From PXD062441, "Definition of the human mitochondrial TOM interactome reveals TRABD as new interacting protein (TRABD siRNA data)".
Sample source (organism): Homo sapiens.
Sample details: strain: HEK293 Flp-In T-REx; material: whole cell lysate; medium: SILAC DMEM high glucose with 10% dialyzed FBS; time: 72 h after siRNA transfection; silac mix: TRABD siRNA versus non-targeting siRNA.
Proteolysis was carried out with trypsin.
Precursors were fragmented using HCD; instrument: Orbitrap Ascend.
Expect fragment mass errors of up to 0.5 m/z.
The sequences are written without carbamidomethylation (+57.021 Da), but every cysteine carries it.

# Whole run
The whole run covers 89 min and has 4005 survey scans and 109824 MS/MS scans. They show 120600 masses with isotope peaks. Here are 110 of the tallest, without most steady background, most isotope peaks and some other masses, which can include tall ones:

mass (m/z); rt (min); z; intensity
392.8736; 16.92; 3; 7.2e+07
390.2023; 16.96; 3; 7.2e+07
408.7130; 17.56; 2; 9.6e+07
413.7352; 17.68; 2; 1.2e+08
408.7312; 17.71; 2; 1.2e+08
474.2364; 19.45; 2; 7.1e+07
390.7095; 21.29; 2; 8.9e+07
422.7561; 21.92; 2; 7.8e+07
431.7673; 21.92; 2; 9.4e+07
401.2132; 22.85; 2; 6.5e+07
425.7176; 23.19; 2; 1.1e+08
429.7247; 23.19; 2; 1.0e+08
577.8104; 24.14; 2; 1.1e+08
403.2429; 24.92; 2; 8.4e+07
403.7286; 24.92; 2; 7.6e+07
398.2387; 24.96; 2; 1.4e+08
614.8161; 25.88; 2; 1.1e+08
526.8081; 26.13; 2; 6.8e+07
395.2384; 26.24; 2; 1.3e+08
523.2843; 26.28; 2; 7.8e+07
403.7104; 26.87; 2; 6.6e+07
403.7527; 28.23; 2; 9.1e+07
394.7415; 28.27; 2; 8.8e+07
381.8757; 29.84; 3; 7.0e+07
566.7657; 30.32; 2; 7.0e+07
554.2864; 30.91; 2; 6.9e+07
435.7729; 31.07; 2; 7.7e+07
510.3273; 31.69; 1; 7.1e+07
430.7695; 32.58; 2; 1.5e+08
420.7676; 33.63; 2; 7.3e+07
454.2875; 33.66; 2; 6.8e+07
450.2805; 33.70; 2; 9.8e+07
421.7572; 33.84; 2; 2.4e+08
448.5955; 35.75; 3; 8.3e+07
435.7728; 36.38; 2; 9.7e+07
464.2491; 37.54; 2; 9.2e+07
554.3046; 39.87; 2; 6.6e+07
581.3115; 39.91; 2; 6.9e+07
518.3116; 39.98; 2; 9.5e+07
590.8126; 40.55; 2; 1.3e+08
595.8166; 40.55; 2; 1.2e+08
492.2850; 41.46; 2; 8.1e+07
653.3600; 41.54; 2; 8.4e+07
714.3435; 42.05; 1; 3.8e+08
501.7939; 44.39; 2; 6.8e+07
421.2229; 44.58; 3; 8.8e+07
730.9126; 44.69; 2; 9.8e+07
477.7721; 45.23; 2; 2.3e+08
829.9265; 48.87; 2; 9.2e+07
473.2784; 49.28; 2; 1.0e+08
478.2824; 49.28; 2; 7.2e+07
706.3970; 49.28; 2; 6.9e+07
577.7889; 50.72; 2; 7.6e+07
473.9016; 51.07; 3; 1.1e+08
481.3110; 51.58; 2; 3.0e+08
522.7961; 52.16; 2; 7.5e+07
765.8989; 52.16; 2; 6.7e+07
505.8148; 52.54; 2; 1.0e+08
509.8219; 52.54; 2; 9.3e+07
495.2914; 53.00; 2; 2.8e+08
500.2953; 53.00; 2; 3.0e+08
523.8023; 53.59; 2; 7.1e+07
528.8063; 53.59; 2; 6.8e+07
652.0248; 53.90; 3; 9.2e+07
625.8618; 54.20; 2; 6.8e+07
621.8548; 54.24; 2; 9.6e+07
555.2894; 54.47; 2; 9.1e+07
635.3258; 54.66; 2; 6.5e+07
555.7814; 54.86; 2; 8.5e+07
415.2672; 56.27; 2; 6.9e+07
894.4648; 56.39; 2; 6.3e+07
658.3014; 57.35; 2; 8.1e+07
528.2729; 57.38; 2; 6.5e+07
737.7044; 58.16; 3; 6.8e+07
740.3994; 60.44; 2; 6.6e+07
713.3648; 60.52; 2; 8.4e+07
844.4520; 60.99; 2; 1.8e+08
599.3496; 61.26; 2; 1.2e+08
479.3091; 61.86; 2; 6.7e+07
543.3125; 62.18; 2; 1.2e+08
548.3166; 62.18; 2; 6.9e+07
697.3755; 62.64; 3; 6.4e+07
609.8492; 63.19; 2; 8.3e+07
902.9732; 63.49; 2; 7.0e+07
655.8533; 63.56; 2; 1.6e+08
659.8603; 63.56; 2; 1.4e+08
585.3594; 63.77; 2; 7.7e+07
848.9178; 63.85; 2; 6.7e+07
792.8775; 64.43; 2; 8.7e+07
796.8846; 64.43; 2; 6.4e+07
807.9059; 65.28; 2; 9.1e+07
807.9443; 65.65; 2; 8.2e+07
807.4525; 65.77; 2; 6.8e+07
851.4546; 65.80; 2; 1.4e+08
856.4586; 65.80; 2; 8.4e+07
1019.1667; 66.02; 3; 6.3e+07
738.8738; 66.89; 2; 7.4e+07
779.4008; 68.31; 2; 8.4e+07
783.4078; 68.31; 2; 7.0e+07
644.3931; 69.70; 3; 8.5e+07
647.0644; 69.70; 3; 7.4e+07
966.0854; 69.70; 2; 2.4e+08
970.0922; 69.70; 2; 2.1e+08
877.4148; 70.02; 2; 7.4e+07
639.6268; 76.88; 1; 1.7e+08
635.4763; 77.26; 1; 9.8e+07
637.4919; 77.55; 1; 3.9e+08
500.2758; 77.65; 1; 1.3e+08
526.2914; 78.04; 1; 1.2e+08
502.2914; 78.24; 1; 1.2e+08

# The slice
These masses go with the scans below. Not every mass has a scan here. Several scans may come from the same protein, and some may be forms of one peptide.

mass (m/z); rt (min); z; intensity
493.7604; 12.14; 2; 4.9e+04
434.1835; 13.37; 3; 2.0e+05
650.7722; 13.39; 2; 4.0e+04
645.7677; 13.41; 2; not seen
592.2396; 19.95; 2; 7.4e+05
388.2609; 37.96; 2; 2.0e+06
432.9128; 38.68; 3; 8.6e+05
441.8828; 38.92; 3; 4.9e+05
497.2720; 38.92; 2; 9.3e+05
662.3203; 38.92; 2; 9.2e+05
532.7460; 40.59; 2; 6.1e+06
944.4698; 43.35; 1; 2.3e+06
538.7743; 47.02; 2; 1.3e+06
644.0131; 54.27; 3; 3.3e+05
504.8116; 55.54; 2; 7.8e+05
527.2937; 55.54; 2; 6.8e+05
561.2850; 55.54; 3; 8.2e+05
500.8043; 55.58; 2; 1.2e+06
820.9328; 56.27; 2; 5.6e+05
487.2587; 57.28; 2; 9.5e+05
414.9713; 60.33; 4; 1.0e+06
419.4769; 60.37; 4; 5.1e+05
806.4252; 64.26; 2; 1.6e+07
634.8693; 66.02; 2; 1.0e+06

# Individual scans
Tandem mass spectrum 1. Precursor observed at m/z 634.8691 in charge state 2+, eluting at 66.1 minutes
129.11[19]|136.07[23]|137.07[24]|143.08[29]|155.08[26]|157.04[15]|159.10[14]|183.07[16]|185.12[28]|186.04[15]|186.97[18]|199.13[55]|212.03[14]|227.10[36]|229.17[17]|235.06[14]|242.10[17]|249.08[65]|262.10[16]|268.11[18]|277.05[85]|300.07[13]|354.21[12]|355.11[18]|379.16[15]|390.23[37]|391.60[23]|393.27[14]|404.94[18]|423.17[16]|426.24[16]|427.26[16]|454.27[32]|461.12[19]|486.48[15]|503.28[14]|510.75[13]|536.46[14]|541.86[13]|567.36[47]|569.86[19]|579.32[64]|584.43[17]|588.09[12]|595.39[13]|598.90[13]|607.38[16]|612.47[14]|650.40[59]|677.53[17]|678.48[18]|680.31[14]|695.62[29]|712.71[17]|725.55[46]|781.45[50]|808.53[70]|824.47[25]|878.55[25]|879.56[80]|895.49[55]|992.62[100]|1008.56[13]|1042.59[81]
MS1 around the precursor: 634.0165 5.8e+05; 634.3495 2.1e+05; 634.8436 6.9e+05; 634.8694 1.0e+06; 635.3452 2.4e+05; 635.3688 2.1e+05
Proposed peptides:
* FELALQLGELK(+8.01), probability 99%
From: Coatomer subunit beta' (COPB2, P35606)
Fragment annotation: 155.08 (y1); 268.11 (y2); 454.27 (y4); 567.36 (y5); 808.53 (y7); 404.94 (y7^2); 879.56 (y8); 992.62 (y9); 277.05 (b2); 390.23 (b3); 461.12 (b4); 137.07 (y1-18); 249.08 (a2)

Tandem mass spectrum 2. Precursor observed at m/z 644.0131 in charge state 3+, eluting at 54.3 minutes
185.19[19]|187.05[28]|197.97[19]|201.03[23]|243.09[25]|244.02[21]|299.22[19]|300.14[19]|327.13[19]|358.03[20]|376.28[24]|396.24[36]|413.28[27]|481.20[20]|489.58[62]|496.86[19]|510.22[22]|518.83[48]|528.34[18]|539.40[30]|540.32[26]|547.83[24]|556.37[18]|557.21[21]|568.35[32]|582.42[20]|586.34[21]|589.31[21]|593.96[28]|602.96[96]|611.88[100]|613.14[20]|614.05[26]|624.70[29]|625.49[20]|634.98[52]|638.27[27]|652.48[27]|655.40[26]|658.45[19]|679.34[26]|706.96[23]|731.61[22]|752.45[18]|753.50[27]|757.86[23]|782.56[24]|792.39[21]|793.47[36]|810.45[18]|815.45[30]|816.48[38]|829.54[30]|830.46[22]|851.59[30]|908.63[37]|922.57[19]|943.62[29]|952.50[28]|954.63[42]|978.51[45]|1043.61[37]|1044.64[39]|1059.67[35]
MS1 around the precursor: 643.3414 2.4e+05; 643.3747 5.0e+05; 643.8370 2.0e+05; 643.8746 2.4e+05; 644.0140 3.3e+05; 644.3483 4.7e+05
Proposed peptides:
* FLR(+10.01)EPVVTPQDLEGPGR(+10.01), probability 99%
From: Microtubule-associated protein 1S (MAP1S, Q66K74)
Fragment annotation: 185.19 (y1); 396.24 (y4); 753.50 (y7); 978.51 (y9); 489.58 (y9^2); 556.37 (b4); 851.59 (b7); 952.50 (b8); 243.09 (b2-18); 528.34 (a4); 752.45 (b6 or y14^2)

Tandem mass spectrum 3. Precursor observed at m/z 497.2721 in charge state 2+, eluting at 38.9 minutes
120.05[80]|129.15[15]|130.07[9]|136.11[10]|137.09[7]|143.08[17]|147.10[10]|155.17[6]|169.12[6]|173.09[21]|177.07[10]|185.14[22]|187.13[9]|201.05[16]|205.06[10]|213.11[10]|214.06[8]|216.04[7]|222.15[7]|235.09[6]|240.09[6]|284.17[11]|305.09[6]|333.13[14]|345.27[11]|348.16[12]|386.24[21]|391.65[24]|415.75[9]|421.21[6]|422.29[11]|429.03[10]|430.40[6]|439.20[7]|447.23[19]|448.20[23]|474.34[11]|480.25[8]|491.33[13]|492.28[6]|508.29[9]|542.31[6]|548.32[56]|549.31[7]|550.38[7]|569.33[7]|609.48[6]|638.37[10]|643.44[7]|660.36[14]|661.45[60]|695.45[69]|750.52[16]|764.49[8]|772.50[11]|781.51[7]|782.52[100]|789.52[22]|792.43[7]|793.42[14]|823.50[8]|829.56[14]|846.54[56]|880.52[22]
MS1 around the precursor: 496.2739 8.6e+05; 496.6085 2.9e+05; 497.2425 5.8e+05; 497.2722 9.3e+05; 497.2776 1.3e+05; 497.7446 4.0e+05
Proposed peptides:
* FGQLTYVR(+10.01), probability 99%
From: Elongation factor G, mitochondrial (GFM1, Q96RP9)
Fragment annotation: 185.14 (y1); 284.17 (y2); 447.23 (y3); 548.32 (y4); 661.45 (y5); 789.52 (y6); 846.54 (y7); 205.06 (b2); 333.13 (b3); 643.44 (y5-18); 187.13 (b2-18); 792.43 (b7-17); 177.07 (a2); 305.09 (a3); 781.51 (a7); 136.11 (Y immonium); 549.31 (y4 iso1)

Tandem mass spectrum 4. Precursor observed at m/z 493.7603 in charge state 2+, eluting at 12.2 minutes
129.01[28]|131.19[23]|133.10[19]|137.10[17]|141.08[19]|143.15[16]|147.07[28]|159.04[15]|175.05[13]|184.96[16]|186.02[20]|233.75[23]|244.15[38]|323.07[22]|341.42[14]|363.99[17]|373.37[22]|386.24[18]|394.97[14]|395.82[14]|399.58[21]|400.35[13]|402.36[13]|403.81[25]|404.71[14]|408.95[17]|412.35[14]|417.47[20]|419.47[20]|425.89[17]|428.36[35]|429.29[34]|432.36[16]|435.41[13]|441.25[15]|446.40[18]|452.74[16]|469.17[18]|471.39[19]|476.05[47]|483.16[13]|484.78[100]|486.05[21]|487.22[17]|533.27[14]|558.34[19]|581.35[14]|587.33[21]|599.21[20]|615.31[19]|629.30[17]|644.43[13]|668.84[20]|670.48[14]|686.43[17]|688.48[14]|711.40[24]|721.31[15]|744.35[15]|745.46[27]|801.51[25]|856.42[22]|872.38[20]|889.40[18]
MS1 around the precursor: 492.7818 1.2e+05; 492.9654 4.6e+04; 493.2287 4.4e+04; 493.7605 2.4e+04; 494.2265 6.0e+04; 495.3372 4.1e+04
Proposed peptides: unidentified

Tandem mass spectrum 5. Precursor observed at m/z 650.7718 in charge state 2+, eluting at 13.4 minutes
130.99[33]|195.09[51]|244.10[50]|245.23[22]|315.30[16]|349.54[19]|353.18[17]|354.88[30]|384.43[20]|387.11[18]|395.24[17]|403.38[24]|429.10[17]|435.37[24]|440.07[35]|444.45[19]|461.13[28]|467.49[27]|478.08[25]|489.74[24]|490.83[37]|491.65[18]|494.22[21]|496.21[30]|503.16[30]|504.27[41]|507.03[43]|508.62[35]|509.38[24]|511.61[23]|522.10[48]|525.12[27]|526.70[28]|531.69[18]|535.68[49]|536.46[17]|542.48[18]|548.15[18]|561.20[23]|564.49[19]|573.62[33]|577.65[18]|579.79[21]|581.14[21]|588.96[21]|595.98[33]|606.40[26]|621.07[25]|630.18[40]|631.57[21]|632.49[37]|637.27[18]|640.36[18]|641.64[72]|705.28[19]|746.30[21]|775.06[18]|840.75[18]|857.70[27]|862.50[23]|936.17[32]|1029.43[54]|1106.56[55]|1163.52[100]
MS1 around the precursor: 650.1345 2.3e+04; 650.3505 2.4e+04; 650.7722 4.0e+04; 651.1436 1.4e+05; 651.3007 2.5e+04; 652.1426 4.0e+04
Proposed peptides:
* HGGICDCQTSR(+10.01), probability 98%
From: Mitochondrial-processing peptidase subunit alpha (PMPCA, Q10713)
Fragment annotation: 1106.56 (y9); 1163.52 (y10); 195.09 (b2); 640.36 (b6); 1029.43 (b9); 525.12 (b5 or y8^2); 641.64 (parent-18^2)

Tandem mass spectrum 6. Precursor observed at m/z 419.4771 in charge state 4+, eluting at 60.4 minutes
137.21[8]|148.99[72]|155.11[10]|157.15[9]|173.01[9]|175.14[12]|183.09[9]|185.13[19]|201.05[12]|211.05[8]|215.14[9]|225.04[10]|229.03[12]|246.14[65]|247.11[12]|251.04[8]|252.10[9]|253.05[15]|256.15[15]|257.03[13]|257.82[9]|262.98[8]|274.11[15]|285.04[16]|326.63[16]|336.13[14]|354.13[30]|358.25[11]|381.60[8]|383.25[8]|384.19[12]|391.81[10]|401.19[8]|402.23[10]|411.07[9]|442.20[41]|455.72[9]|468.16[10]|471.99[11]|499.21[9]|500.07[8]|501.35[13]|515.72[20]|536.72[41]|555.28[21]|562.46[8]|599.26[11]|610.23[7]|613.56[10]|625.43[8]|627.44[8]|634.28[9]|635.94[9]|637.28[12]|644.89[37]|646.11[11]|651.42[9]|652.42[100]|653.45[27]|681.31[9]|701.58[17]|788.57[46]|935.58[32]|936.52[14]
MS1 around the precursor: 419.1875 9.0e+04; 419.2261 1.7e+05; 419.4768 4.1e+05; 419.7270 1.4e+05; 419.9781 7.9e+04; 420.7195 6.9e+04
Proposed peptides:
* ICLTDHFK(+8.01)PLWAR(+10.01), probability 99%
From: Ubiquitin-fold modifier-conjugating enzyme 1 (UFC1, Q9Y3C8)
Fragment annotation: 185.13 (y1); 256.15 (y2); 442.20 (y3); 555.28 (y4); 652.42 (y5); 788.57 (y6); 935.58 (y7); 536.72 (y8^2); 644.89 (y10^2); 274.11 (b2); 246.14 (a2); 701.58 (y11^2 or b11-18^2); 653.45 (y5 iso1); 936.52 (y7 iso1)

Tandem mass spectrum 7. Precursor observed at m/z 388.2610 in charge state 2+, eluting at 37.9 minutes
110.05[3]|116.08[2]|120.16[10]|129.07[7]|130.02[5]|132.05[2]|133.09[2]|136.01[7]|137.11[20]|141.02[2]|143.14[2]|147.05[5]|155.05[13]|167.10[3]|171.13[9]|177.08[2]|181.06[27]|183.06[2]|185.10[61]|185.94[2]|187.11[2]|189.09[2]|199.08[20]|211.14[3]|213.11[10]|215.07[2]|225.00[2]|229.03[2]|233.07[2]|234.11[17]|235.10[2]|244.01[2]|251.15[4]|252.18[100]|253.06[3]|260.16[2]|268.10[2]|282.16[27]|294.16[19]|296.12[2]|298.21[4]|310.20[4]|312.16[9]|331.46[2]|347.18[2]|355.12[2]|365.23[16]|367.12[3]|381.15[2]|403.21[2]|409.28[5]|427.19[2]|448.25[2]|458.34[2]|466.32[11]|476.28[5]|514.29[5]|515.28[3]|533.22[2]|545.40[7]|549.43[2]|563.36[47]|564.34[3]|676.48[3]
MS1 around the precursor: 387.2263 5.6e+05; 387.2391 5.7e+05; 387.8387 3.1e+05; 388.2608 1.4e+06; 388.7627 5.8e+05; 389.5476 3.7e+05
Proposed peptides:
* VLPTIPK(+8.01), probability 99%
From: Coatomer subunit beta' (COPB2, P35606) (or a close relative)
Fragment annotation: 155.05 (y1); 252.18 (y2); 365.23 (y3); 466.32 (y4); 563.36 (y5); 676.48 (y6); 213.11 (b2); 310.20 (b3); 137.11 (y1-18); 234.11 (y2-18); 347.18 (y3-18); 448.25 (y4-18); 545.40 (y5-18); 185.10 (a2); 282.16 (a3); 564.34 (y5 iso1)

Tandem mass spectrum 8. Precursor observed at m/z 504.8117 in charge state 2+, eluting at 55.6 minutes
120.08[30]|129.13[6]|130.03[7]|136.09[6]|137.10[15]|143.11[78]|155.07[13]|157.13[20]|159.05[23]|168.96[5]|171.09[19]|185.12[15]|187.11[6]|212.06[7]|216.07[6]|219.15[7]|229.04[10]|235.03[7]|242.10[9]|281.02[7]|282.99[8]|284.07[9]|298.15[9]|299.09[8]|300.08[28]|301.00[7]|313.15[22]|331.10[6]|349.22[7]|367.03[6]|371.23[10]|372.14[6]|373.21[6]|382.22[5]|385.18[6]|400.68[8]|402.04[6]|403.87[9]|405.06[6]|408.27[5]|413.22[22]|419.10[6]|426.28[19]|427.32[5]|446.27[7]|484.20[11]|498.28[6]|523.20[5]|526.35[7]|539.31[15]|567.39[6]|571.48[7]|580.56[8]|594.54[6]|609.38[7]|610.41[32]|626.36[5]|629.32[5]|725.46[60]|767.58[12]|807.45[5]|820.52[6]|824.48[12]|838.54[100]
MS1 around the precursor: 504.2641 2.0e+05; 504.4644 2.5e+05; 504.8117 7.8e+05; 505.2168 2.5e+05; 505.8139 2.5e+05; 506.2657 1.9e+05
Proposed peptides:
* AVLDALLASK(+8.01), probability 99%
From: Microtubule-associated protein 1S (MAP1S, Q66K74)
Fragment annotation: 155.07 (y1); 242.10 (y2); 313.15 (y3); 426.28 (y4); 539.31 (y5); 610.41 (y6); 725.46 (y7); 838.54 (y8); 171.09 (b2); 284.07 (b3); 767.58 (b8); 137.10 (y1-18); 408.27 (y4-18); 820.52 (y8-18); 143.11 (a2); 371.23 (a4); 427.32 (y4 iso1)

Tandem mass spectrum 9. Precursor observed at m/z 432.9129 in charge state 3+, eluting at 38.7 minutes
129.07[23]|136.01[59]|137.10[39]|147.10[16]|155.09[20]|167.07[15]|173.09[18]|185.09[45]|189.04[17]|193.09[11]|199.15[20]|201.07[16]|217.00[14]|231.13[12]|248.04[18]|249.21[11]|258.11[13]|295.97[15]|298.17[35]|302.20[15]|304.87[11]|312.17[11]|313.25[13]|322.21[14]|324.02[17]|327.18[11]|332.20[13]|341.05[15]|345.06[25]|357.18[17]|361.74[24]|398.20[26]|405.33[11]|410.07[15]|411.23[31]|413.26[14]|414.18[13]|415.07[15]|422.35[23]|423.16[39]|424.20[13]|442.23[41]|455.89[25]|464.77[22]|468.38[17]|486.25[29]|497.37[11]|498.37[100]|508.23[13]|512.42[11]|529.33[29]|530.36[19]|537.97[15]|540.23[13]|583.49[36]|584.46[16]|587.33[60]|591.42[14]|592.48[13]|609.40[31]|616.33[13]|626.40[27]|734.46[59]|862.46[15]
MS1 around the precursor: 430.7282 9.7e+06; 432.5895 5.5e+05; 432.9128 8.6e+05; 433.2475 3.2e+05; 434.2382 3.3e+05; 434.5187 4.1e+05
Proposed peptides:
* LK(+8.01)EEYQSLIR(+10.01), probability 99%
From: Ubiquitin-fold modifier-conjugating enzyme 1 (UFC1, Q9Y3C8)
Fragment annotation: 185.09 (y1); 298.17 (y2); 411.23 (y3); 498.37 (y4); 626.40 (y5); 508.23 (b4); 167.07 (y1-18); 136.01 (Y immonium)

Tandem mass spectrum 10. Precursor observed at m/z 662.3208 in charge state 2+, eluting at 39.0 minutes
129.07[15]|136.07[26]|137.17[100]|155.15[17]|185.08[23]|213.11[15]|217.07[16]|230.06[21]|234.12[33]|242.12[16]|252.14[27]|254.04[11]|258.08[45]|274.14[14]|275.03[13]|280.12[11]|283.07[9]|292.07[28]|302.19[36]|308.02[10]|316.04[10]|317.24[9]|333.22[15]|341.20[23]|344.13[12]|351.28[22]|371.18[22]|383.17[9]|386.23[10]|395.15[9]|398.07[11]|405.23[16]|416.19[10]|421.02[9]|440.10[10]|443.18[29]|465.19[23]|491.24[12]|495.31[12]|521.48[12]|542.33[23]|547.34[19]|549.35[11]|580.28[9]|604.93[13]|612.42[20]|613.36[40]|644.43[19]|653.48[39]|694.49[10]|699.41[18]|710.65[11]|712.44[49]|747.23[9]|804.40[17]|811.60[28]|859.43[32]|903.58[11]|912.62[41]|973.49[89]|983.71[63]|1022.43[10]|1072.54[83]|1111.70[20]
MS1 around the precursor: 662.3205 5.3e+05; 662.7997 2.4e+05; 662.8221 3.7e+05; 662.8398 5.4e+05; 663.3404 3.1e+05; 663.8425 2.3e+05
Proposed peptides:
* DK(+8.01)VNCSFYFK(+8.01), probability 99%
From: Splicing factor U2AF 35 kDa subunit (U2AF1, Q01081) (or a close relative)
Fragment annotation: 155.15 (y1); 302.19 (y2); 612.42 (y4); 699.41 (y5); 859.43 (y6); 973.49 (y7); 1072.54 (y8); 604.93 (y9^2); 252.14 (b2); 351.28 (b3); 712.44 (b6); 1022.43 (b8); 137.17 (y1-18); 234.12 (b2-18); 333.22 (b3-18); 465.19 (y3 or b4); 653.48 (parent-18^2); 136.07 (Y immonium)

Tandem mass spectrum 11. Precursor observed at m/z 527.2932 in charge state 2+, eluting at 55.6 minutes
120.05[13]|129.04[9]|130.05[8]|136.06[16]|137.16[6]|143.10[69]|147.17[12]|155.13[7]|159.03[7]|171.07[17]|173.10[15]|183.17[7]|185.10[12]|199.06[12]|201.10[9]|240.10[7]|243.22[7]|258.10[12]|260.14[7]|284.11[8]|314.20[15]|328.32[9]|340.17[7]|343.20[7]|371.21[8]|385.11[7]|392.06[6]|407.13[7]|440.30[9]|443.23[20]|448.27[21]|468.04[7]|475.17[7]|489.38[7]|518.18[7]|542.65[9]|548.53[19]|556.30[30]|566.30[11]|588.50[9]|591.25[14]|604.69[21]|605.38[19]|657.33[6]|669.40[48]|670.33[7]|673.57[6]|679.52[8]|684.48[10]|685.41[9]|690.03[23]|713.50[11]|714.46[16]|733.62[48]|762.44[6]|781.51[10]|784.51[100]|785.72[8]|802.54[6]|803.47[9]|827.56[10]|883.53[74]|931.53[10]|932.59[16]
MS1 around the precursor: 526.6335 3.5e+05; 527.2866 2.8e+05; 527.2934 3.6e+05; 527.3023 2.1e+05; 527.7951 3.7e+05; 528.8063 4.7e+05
Proposed peptides:
* GIVDLIEER(+10.01), probability 99%
From: Elongation factor G, mitochondrial (GFM1, Q96RP9)
Fragment annotation: 185.10 (y1); 314.20 (y2); 443.23 (y3); 556.30 (y4); 669.40 (y5); 784.51 (y6); 883.53 (y7); 171.07 (b2); 385.11 (b4); 143.10 (a2); 670.33 (y5 iso1)

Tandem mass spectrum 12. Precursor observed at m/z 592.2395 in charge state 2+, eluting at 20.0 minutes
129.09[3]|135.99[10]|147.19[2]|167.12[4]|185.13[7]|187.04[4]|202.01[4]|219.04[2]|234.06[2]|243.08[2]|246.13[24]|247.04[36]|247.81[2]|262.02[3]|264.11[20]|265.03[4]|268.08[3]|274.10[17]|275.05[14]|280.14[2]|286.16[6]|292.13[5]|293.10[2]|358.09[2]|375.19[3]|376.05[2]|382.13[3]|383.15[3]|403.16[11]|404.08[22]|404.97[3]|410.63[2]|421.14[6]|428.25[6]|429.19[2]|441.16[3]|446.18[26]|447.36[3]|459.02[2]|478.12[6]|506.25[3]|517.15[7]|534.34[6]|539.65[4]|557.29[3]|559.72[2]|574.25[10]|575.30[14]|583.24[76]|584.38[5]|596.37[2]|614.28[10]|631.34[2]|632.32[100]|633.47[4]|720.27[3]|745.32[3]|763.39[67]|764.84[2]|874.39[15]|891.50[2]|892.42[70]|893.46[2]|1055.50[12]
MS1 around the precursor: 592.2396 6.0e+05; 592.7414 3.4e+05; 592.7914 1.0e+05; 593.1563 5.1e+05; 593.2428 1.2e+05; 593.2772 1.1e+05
Proposed peptides:
* QYEMGECTR(+10.01), probability 99%
From: Splicing factor U2AF 35 kDa subunit (U2AF1, Q01081) (or a close relative)
Fragment annotation: 185.13 (y1); 286.16 (y2); 446.18 (y3); 575.30 (y4); 632.32 (y5); 763.39 (y6); 892.42 (y7); 1055.50 (y8); 292.13 (b2); 421.14 (b3); 167.12 (y1-18); 428.25 (y3-18); 557.29 (y4-18); 614.28 (y5-18); 745.32 (y6-18); 874.39 (y7-18); 274.10 (b2-18); 403.16 (b3-18); 404.08 (b3-17); 534.34 (b4-18); 720.27 (b6-18); 264.11 (a2); 583.24 (parent-18^2); 135.99 (Y immonium); 404.97 (b3-17 iso1); 447.36 (y3 iso1); 633.47 (y5 iso1); 893.46 (y7 iso1)

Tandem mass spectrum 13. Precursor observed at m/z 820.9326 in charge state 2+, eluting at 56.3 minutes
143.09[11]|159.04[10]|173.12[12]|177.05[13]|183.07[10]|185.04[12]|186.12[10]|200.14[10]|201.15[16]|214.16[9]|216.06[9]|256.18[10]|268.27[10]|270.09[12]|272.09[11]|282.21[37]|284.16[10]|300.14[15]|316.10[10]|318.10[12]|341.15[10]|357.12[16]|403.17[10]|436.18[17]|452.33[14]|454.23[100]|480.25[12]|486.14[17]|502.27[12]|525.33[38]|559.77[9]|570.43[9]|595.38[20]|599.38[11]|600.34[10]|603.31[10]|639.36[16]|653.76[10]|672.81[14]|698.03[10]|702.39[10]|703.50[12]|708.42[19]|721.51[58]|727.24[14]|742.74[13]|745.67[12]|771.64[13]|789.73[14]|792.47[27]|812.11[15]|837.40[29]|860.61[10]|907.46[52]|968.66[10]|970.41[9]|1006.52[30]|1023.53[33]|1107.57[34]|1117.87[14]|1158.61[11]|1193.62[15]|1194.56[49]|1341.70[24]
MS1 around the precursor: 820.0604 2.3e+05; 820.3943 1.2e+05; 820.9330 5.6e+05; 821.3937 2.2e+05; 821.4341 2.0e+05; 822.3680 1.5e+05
Proposed peptides:
* LSVFSTVDAPVAPSDK(+8.01), probability 99%
From: Presequence protease, mitochondrial (PITRM1, Q5JRX3)
Fragment annotation: 270.09 (y2); 357.12 (y3); 454.23 (y4); 525.33 (y5); 721.51 (y7); 792.47 (y8); 907.46 (y9); 1006.52 (y10); 1107.57 (y11); 1194.56 (y12); 1341.70 (y13); 201.15 (b2); 300.14 (b3); 436.18 (y4-18); 183.07 (b2-18); 282.21 (b3-18); 173.12 (a2); 812.11 (parent-18^2)

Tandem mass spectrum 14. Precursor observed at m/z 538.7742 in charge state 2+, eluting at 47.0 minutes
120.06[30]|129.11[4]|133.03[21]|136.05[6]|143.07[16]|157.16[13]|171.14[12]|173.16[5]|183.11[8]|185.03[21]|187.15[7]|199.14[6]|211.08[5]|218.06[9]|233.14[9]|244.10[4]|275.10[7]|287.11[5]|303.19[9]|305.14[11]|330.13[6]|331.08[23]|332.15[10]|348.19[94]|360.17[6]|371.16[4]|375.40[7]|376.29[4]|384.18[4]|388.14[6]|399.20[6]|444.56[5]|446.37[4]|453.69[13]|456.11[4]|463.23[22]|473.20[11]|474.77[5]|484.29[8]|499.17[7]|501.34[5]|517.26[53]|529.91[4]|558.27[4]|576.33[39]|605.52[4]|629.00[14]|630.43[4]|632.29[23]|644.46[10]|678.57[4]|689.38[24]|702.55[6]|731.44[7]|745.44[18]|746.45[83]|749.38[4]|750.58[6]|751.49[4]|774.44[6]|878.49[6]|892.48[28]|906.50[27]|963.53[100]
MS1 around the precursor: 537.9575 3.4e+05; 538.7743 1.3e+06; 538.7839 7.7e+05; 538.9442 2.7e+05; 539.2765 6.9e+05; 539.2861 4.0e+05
Proposed peptides:
* LGCGLLDYR(+10.01), probability 99%
From: Presequence protease, mitochondrial (PITRM1, Q5JRX3)
Fragment annotation: 185.03 (y1); 348.19 (y2); 463.23 (y3); 576.33 (y4); 689.38 (y5); 746.45 (y6); 906.50 (y7); 453.69 (y7^2); 963.53 (y8); 171.14 (b2); 331.08 (b3); 388.14 (b4); 501.34 (b5); 892.48 (b8); 330.13 (y2-18); 558.27 (y4-18); 143.07 (a2); 303.19 (a3); 360.17 (a4); 473.20 (y8-18^2 or a5); 529.91 (parent-18^2); 136.05 (Y immonium)

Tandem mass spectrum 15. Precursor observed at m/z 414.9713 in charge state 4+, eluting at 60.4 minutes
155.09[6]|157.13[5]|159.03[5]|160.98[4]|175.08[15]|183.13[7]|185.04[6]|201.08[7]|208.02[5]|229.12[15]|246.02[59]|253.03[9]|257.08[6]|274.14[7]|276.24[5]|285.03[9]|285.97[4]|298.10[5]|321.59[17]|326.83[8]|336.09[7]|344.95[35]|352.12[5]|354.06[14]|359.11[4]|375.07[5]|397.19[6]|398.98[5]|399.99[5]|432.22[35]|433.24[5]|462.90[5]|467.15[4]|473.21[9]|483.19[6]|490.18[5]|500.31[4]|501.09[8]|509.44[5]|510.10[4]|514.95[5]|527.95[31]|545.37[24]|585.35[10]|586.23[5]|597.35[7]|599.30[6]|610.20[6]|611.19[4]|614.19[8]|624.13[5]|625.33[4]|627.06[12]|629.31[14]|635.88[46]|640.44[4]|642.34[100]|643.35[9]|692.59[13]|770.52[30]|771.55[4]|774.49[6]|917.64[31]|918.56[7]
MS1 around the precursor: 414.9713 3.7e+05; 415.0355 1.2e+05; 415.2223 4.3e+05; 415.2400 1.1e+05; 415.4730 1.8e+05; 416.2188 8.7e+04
Against scan 6, this peptide measures about 18.02 Da lighter. Shared peaks include that scan's b2. Shifted by that mass, divided by the ion's charge: scan 6's y6 to 770.52, y7 to 917.64, y8^2 to 527.95, y10^2 to 635.88.
Proposed peptides:
* ICLTDHFKPLWAR, probability 99%
From: Ubiquitin-fold modifier-conjugating enzyme 1 (UFC1, Q9Y3C8)
Fragment annotation: 175.08 (y1); 432.22 (y3); 545.37 (y4); 642.34 (y5); 321.59 (y5^2); 770.52 (y6); 917.64 (y7); 527.95 (y8^2); 635.88 (y10^2); 692.59 (y11^2); 274.14 (b2); 157.13 (y1-18); 229.12 (y2-17); 627.06 (y10-18^2); 359.11 (a3); 246.02 (y2 or a2); 585.35 (y9^2 or b5-18); 159.03 (W immonium); 433.24 (y3 iso1); 643.35 (y5 iso1); 771.55 (y6 iso1); 918.56 (y7 iso1)

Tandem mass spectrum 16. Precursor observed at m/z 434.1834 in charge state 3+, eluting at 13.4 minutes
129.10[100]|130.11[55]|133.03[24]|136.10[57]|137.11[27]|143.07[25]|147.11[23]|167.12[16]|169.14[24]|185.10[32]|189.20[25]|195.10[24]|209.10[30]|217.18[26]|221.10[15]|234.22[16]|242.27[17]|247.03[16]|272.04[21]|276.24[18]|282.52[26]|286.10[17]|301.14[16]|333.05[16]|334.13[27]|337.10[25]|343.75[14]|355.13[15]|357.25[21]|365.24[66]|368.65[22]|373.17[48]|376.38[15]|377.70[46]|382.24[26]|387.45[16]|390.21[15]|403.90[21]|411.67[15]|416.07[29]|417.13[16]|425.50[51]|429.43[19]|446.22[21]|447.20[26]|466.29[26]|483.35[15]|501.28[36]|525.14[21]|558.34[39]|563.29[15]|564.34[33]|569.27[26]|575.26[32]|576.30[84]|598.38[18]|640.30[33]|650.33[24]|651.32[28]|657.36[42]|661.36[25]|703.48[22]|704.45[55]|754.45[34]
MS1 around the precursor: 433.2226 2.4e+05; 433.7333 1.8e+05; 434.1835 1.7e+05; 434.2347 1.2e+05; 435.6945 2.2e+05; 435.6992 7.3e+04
Proposed peptides:
* HGGICDCQTSR(+10.01), probability 99%
From: Mitochondrial-processing peptidase subunit alpha (PMPCA, Q10713)
Fragment annotation: 185.10 (y1); 272.04 (y2); 373.17 (y3); 501.28 (y4); 661.36 (y5); 195.10 (b2); 365.24 (b4); 640.30 (b6); 167.12 (a2 or y1-18); 525.14 (b5 or y8^2)

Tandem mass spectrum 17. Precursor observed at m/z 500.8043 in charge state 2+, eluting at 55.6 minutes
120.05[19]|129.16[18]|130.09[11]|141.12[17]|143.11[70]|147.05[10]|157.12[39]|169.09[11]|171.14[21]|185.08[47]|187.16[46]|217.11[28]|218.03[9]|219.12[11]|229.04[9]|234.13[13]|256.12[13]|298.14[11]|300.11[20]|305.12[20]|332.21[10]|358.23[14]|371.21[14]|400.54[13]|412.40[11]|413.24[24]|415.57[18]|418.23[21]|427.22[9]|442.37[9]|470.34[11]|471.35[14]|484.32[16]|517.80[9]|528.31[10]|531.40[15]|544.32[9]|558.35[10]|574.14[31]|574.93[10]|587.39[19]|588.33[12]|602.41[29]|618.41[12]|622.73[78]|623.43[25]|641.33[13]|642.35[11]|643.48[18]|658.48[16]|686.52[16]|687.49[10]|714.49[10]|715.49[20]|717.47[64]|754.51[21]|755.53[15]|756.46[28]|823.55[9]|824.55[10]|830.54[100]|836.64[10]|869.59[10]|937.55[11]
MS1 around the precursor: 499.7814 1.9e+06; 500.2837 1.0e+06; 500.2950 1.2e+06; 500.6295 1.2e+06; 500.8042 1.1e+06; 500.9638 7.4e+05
Relative to scan 8, this peptide measures about 8.01 Da lighter. Recurring here: scan 8's b2. Moved by the same mass: scan 8's y1 to 147.05, y2 to 234.13, y3 to 305.12, y4 to 418.23, y5 to 531.40.
Proposed peptides:
* AVLDALLASK, probability 99%
From: Microtubule-associated protein 1S (MAP1S, Q66K74)
Fragment annotation: 147.05 (y1); 234.13 (y2); 305.12 (y3); 418.23 (y4); 531.40 (y5); 602.41 (y6); 717.47 (y7); 830.54 (y8); 171.14 (b2); 470.34 (b5); 129.16 (y1-18); 217.11 (y2-17); 143.11 (a2); 371.21 (a4)

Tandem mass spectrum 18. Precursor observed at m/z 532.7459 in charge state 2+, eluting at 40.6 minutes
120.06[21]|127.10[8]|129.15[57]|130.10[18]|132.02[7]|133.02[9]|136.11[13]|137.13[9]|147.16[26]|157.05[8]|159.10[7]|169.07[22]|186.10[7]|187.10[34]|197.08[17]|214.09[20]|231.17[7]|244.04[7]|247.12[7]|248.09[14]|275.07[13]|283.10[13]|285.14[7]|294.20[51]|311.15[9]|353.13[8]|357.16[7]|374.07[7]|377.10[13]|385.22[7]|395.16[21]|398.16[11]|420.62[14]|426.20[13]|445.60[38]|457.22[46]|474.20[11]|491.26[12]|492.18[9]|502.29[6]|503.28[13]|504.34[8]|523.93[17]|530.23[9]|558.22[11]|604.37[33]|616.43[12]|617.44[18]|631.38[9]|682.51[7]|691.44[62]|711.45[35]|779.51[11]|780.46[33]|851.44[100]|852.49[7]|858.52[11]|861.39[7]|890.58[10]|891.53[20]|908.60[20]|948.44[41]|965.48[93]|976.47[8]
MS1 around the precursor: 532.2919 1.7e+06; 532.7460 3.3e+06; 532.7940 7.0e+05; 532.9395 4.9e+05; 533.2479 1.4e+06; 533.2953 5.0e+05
Proposed peptides:
* VNCSFYFK, probability 99%
From: Splicing factor U2AF 35 kDa subunit (U2AF1, Q01081) (or a close relative)
Fragment annotation: 147.16 (y1); 294.20 (y2); 457.22 (y3); 604.37 (y4); 691.44 (y5); 851.44 (y6); 426.20 (y6^2); 965.48 (y7); 214.09 (b2); 374.07 (b3); 129.15 (y1-18); 948.44 (y7-17); 197.08 (b2-17); 357.16 (b3-17); 186.10 (a2); 523.93 (parent-18^2); 120.06 (F immonium); 136.11 (Y immonium); 852.49 (y6 iso1)

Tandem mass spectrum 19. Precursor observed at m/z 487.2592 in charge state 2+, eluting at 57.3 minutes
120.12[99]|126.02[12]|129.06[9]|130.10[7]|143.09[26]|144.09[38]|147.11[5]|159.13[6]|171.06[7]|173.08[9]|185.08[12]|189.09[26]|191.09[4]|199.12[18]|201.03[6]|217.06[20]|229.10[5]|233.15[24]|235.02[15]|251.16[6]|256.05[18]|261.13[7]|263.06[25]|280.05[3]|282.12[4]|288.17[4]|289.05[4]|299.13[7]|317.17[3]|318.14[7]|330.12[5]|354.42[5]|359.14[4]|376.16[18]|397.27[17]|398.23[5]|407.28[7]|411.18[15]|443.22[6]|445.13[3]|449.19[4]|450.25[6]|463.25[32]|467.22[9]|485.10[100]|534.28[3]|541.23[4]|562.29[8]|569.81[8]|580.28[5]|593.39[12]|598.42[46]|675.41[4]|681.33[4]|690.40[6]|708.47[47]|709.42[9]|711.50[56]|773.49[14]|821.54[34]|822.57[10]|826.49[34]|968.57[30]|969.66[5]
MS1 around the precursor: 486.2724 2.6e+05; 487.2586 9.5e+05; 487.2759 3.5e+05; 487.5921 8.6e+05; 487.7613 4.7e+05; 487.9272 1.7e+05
Proposed peptides:
* FDLIWNR(+10.01), probability 99%
From: ATP synthase mitochondrial F1 complex assembly factor 1 (ATPAF1, Q5TC12)
Fragment annotation: 185.08 (y1); 299.13 (y2); 485.10 (y3); 598.42 (y4); 711.50 (y5); 826.49 (y6); 263.06 (b2); 376.16 (b3); 675.41 (b5); 282.12 (y2-17); 467.22 (y3-18); 580.28 (y4-18); 235.02 (a2); 159.13 (W immonium)

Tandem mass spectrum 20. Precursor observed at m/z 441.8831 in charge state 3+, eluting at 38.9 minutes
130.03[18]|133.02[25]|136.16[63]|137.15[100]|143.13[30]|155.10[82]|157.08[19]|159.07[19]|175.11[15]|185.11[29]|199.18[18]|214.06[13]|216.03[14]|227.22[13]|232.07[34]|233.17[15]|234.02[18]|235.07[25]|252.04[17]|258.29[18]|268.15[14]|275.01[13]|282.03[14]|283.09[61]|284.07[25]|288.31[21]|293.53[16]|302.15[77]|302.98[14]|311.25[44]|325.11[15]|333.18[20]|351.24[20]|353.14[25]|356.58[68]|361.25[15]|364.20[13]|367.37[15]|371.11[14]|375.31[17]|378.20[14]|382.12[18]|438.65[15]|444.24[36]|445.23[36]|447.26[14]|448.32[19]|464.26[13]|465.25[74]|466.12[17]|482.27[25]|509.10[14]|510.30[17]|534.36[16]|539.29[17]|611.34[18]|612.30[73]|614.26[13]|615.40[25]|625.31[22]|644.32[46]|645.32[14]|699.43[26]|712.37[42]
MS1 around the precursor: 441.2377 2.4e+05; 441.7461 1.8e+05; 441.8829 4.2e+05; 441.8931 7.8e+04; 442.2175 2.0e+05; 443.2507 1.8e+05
The same neutral mass as scan 10, at another charge and at about the same time. Recurring here: scan 10's b2, b3, b6, y1, y2, y4 and y5.
Proposed peptides:
* DK(+8.01)VNCSFYFK(+8.01), probability 99%
From: Splicing factor U2AF 35 kDa subunit (U2AF1, Q01081) (or a close relative)
Fragment annotation: 155.10 (y1); 302.15 (y2); 612.30 (y4); 699.43 (y5); 252.04 (b2); 351.24 (b3); 625.31 (b5); 712.37 (b6); 356.58 (b6^2); 137.15 (y1-18); 235.07 (b2-17); 333.18 (b3-18); 447.26 (b4-18 or y3-18); 465.25 (y3 or b4); 136.16 (Y immonium)

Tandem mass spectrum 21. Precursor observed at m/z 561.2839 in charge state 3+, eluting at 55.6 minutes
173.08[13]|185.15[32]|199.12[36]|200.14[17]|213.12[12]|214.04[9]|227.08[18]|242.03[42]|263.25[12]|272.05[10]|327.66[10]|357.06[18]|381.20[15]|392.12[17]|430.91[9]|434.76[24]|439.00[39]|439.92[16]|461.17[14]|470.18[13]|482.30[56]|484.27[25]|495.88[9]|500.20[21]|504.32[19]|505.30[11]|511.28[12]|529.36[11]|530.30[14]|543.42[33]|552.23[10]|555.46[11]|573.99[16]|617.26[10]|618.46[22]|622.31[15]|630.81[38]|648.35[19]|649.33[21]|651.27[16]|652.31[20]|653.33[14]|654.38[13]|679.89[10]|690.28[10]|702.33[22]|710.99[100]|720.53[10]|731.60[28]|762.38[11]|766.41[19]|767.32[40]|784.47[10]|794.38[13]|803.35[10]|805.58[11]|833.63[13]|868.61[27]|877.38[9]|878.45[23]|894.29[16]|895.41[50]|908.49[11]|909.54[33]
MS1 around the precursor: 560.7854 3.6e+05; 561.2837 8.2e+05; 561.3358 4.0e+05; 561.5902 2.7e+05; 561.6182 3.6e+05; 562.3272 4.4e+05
Proposed peptides:
* GGFCNFMHLK(+8.01)PISR(+10.01), probability 99%
From: Splicing factor U2AF 35 kDa subunit (U2AF1, Q01081)
Fragment annotation: 185.15 (y1); 482.30 (y4); 618.46 (y5); 731.60 (y6); 868.61 (y7); 434.76 (y7^2); 573.99 (y9^2); 630.81 (y10^2); 710.99 (y11^2); 784.47 (y12^2); 649.33 (b11^2); 555.46 (parent-18^3)

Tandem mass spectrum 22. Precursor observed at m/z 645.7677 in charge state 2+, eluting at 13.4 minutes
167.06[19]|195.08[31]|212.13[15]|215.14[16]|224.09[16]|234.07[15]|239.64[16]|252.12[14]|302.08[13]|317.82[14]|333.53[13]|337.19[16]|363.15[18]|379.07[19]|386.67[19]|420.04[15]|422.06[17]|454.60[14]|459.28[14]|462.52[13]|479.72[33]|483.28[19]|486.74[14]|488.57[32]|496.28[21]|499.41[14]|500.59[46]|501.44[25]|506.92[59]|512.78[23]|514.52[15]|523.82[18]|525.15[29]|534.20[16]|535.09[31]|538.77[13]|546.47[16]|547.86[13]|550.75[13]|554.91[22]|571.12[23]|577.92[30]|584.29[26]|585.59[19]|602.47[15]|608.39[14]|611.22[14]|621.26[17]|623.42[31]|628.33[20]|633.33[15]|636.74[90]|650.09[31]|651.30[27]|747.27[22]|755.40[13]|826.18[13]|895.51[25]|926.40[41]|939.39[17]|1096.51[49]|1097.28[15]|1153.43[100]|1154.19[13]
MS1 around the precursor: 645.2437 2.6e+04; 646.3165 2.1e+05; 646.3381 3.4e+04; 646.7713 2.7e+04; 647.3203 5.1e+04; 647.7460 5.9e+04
Relative to scan 16, the neutral mass is about 10.01 Da lighter. The peaks in common include scan 16's b2. Shifted by that mass: that scan's y3 to 363.15, y5 to 651.30.
Proposed peptides:
* HGGICDCQTSR, probability 99%
From: Mitochondrial-processing peptidase subunit alpha (PMPCA, Q10713)
Fragment annotation: 363.15 (y3); 651.30 (y5); 926.40 (y7); 1096.51 (y9); 1153.43 (y10); 195.08 (b2); 252.12 (b3); 525.15 (b5); 234.07 (b3-18); 167.06 (a2); 224.09 (a3); 337.19 (a4); 636.74 (parent-18^2)

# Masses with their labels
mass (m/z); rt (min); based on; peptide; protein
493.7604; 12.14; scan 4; unknown; -
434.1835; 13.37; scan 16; HGGICDCQTSR(+10.01); PMPCA
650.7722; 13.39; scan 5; HGGICDCQTSR(+10.01); PMPCA
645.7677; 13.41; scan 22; HGGICDCQTSR; PMPCA
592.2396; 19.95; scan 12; QYEMGECTR(+10.01); U2AF1 (or a close relative)
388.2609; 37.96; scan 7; VLPTIPK(+8.01); COPB2 (or a close relative)
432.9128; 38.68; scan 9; LK(+8.01)EEYQSLIR(+10.01); UFC1
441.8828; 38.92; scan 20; DK(+8.01)VNCSFYFK(+8.01); U2AF1 (or a close relative)
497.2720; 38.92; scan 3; FGQLTYVR(+10.01); GFM1
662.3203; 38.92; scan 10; DK(+8.01)VNCSFYFK(+8.01); U2AF1 (or a close relative)
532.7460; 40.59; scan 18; VNCSFYFK; U2AF1 (or a close relative)
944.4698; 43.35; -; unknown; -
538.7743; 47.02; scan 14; LGCGLLDYR(+10.01); PITRM1
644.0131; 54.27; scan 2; FLR(+10.01)EPVVTPQDLEGPGR(+10.01); MAP1S
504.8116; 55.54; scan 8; AVLDALLASK(+8.01); MAP1S
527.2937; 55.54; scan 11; GIVDLIEER(+10.01); GFM1
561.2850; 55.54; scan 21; GGFCNFMHLK(+8.01)PISR(+10.01); U2AF1
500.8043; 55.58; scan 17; AVLDALLASK; MAP1S
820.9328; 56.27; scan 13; LSVFSTVDAPVAPSDK(+8.01); PITRM1
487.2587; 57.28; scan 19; FDLIWNR(+10.01); ATPAF1
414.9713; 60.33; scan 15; ICLTDHFKPLWAR; UFC1
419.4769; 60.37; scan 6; ICLTDHFK(+8.01)PLWAR(+10.01); UFC1
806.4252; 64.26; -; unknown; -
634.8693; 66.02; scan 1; FELALQLGELK(+8.01); COPB2

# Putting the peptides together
- Scans 1 and 7: 2 peptides of Coatomer subunit beta' (COPB2, P35606). These scans cover residues 609-615 and 645-655 of its 906 residues. 1 of the peptides could also come from a close relative.
- Scans 2, 8 and 17: 2 peptides of Microtubule-associated protein 1S (MAP1S, Q66K74). These scans cover residues 453-469 and 991-1000 of its 1059 residues.
- Scans 3 and 11: 2 peptides of Elongation factor G, mitochondrial (GFM1, Q96RP9). These scans cover residues 213-221 and 365-372 of its 751 residues.
- Scans 6, 9 and 15: 2 peptides of Ubiquitin-fold modifier-conjugating enzyme 1 (UFC1, Q9Y3C8). These scans cover residues 32-41 and 115-127 of its 167 residues.
- Scans 10, 12, 18, 20 and 21: 4 peptides of Splicing factor U2AF 35 kDa subunit (U2AF1, Q01081). These scans cover residues 14-23 and 157-179 of its 240 residues. 3 of the peptides could also come from a close relative.
- Scans 13 and 14: 2 peptides of Presequence protease, mitochondrial (PITRM1, Q5JRX3). These scans cover residues 625-633 and 957-972 of its 1037 residues.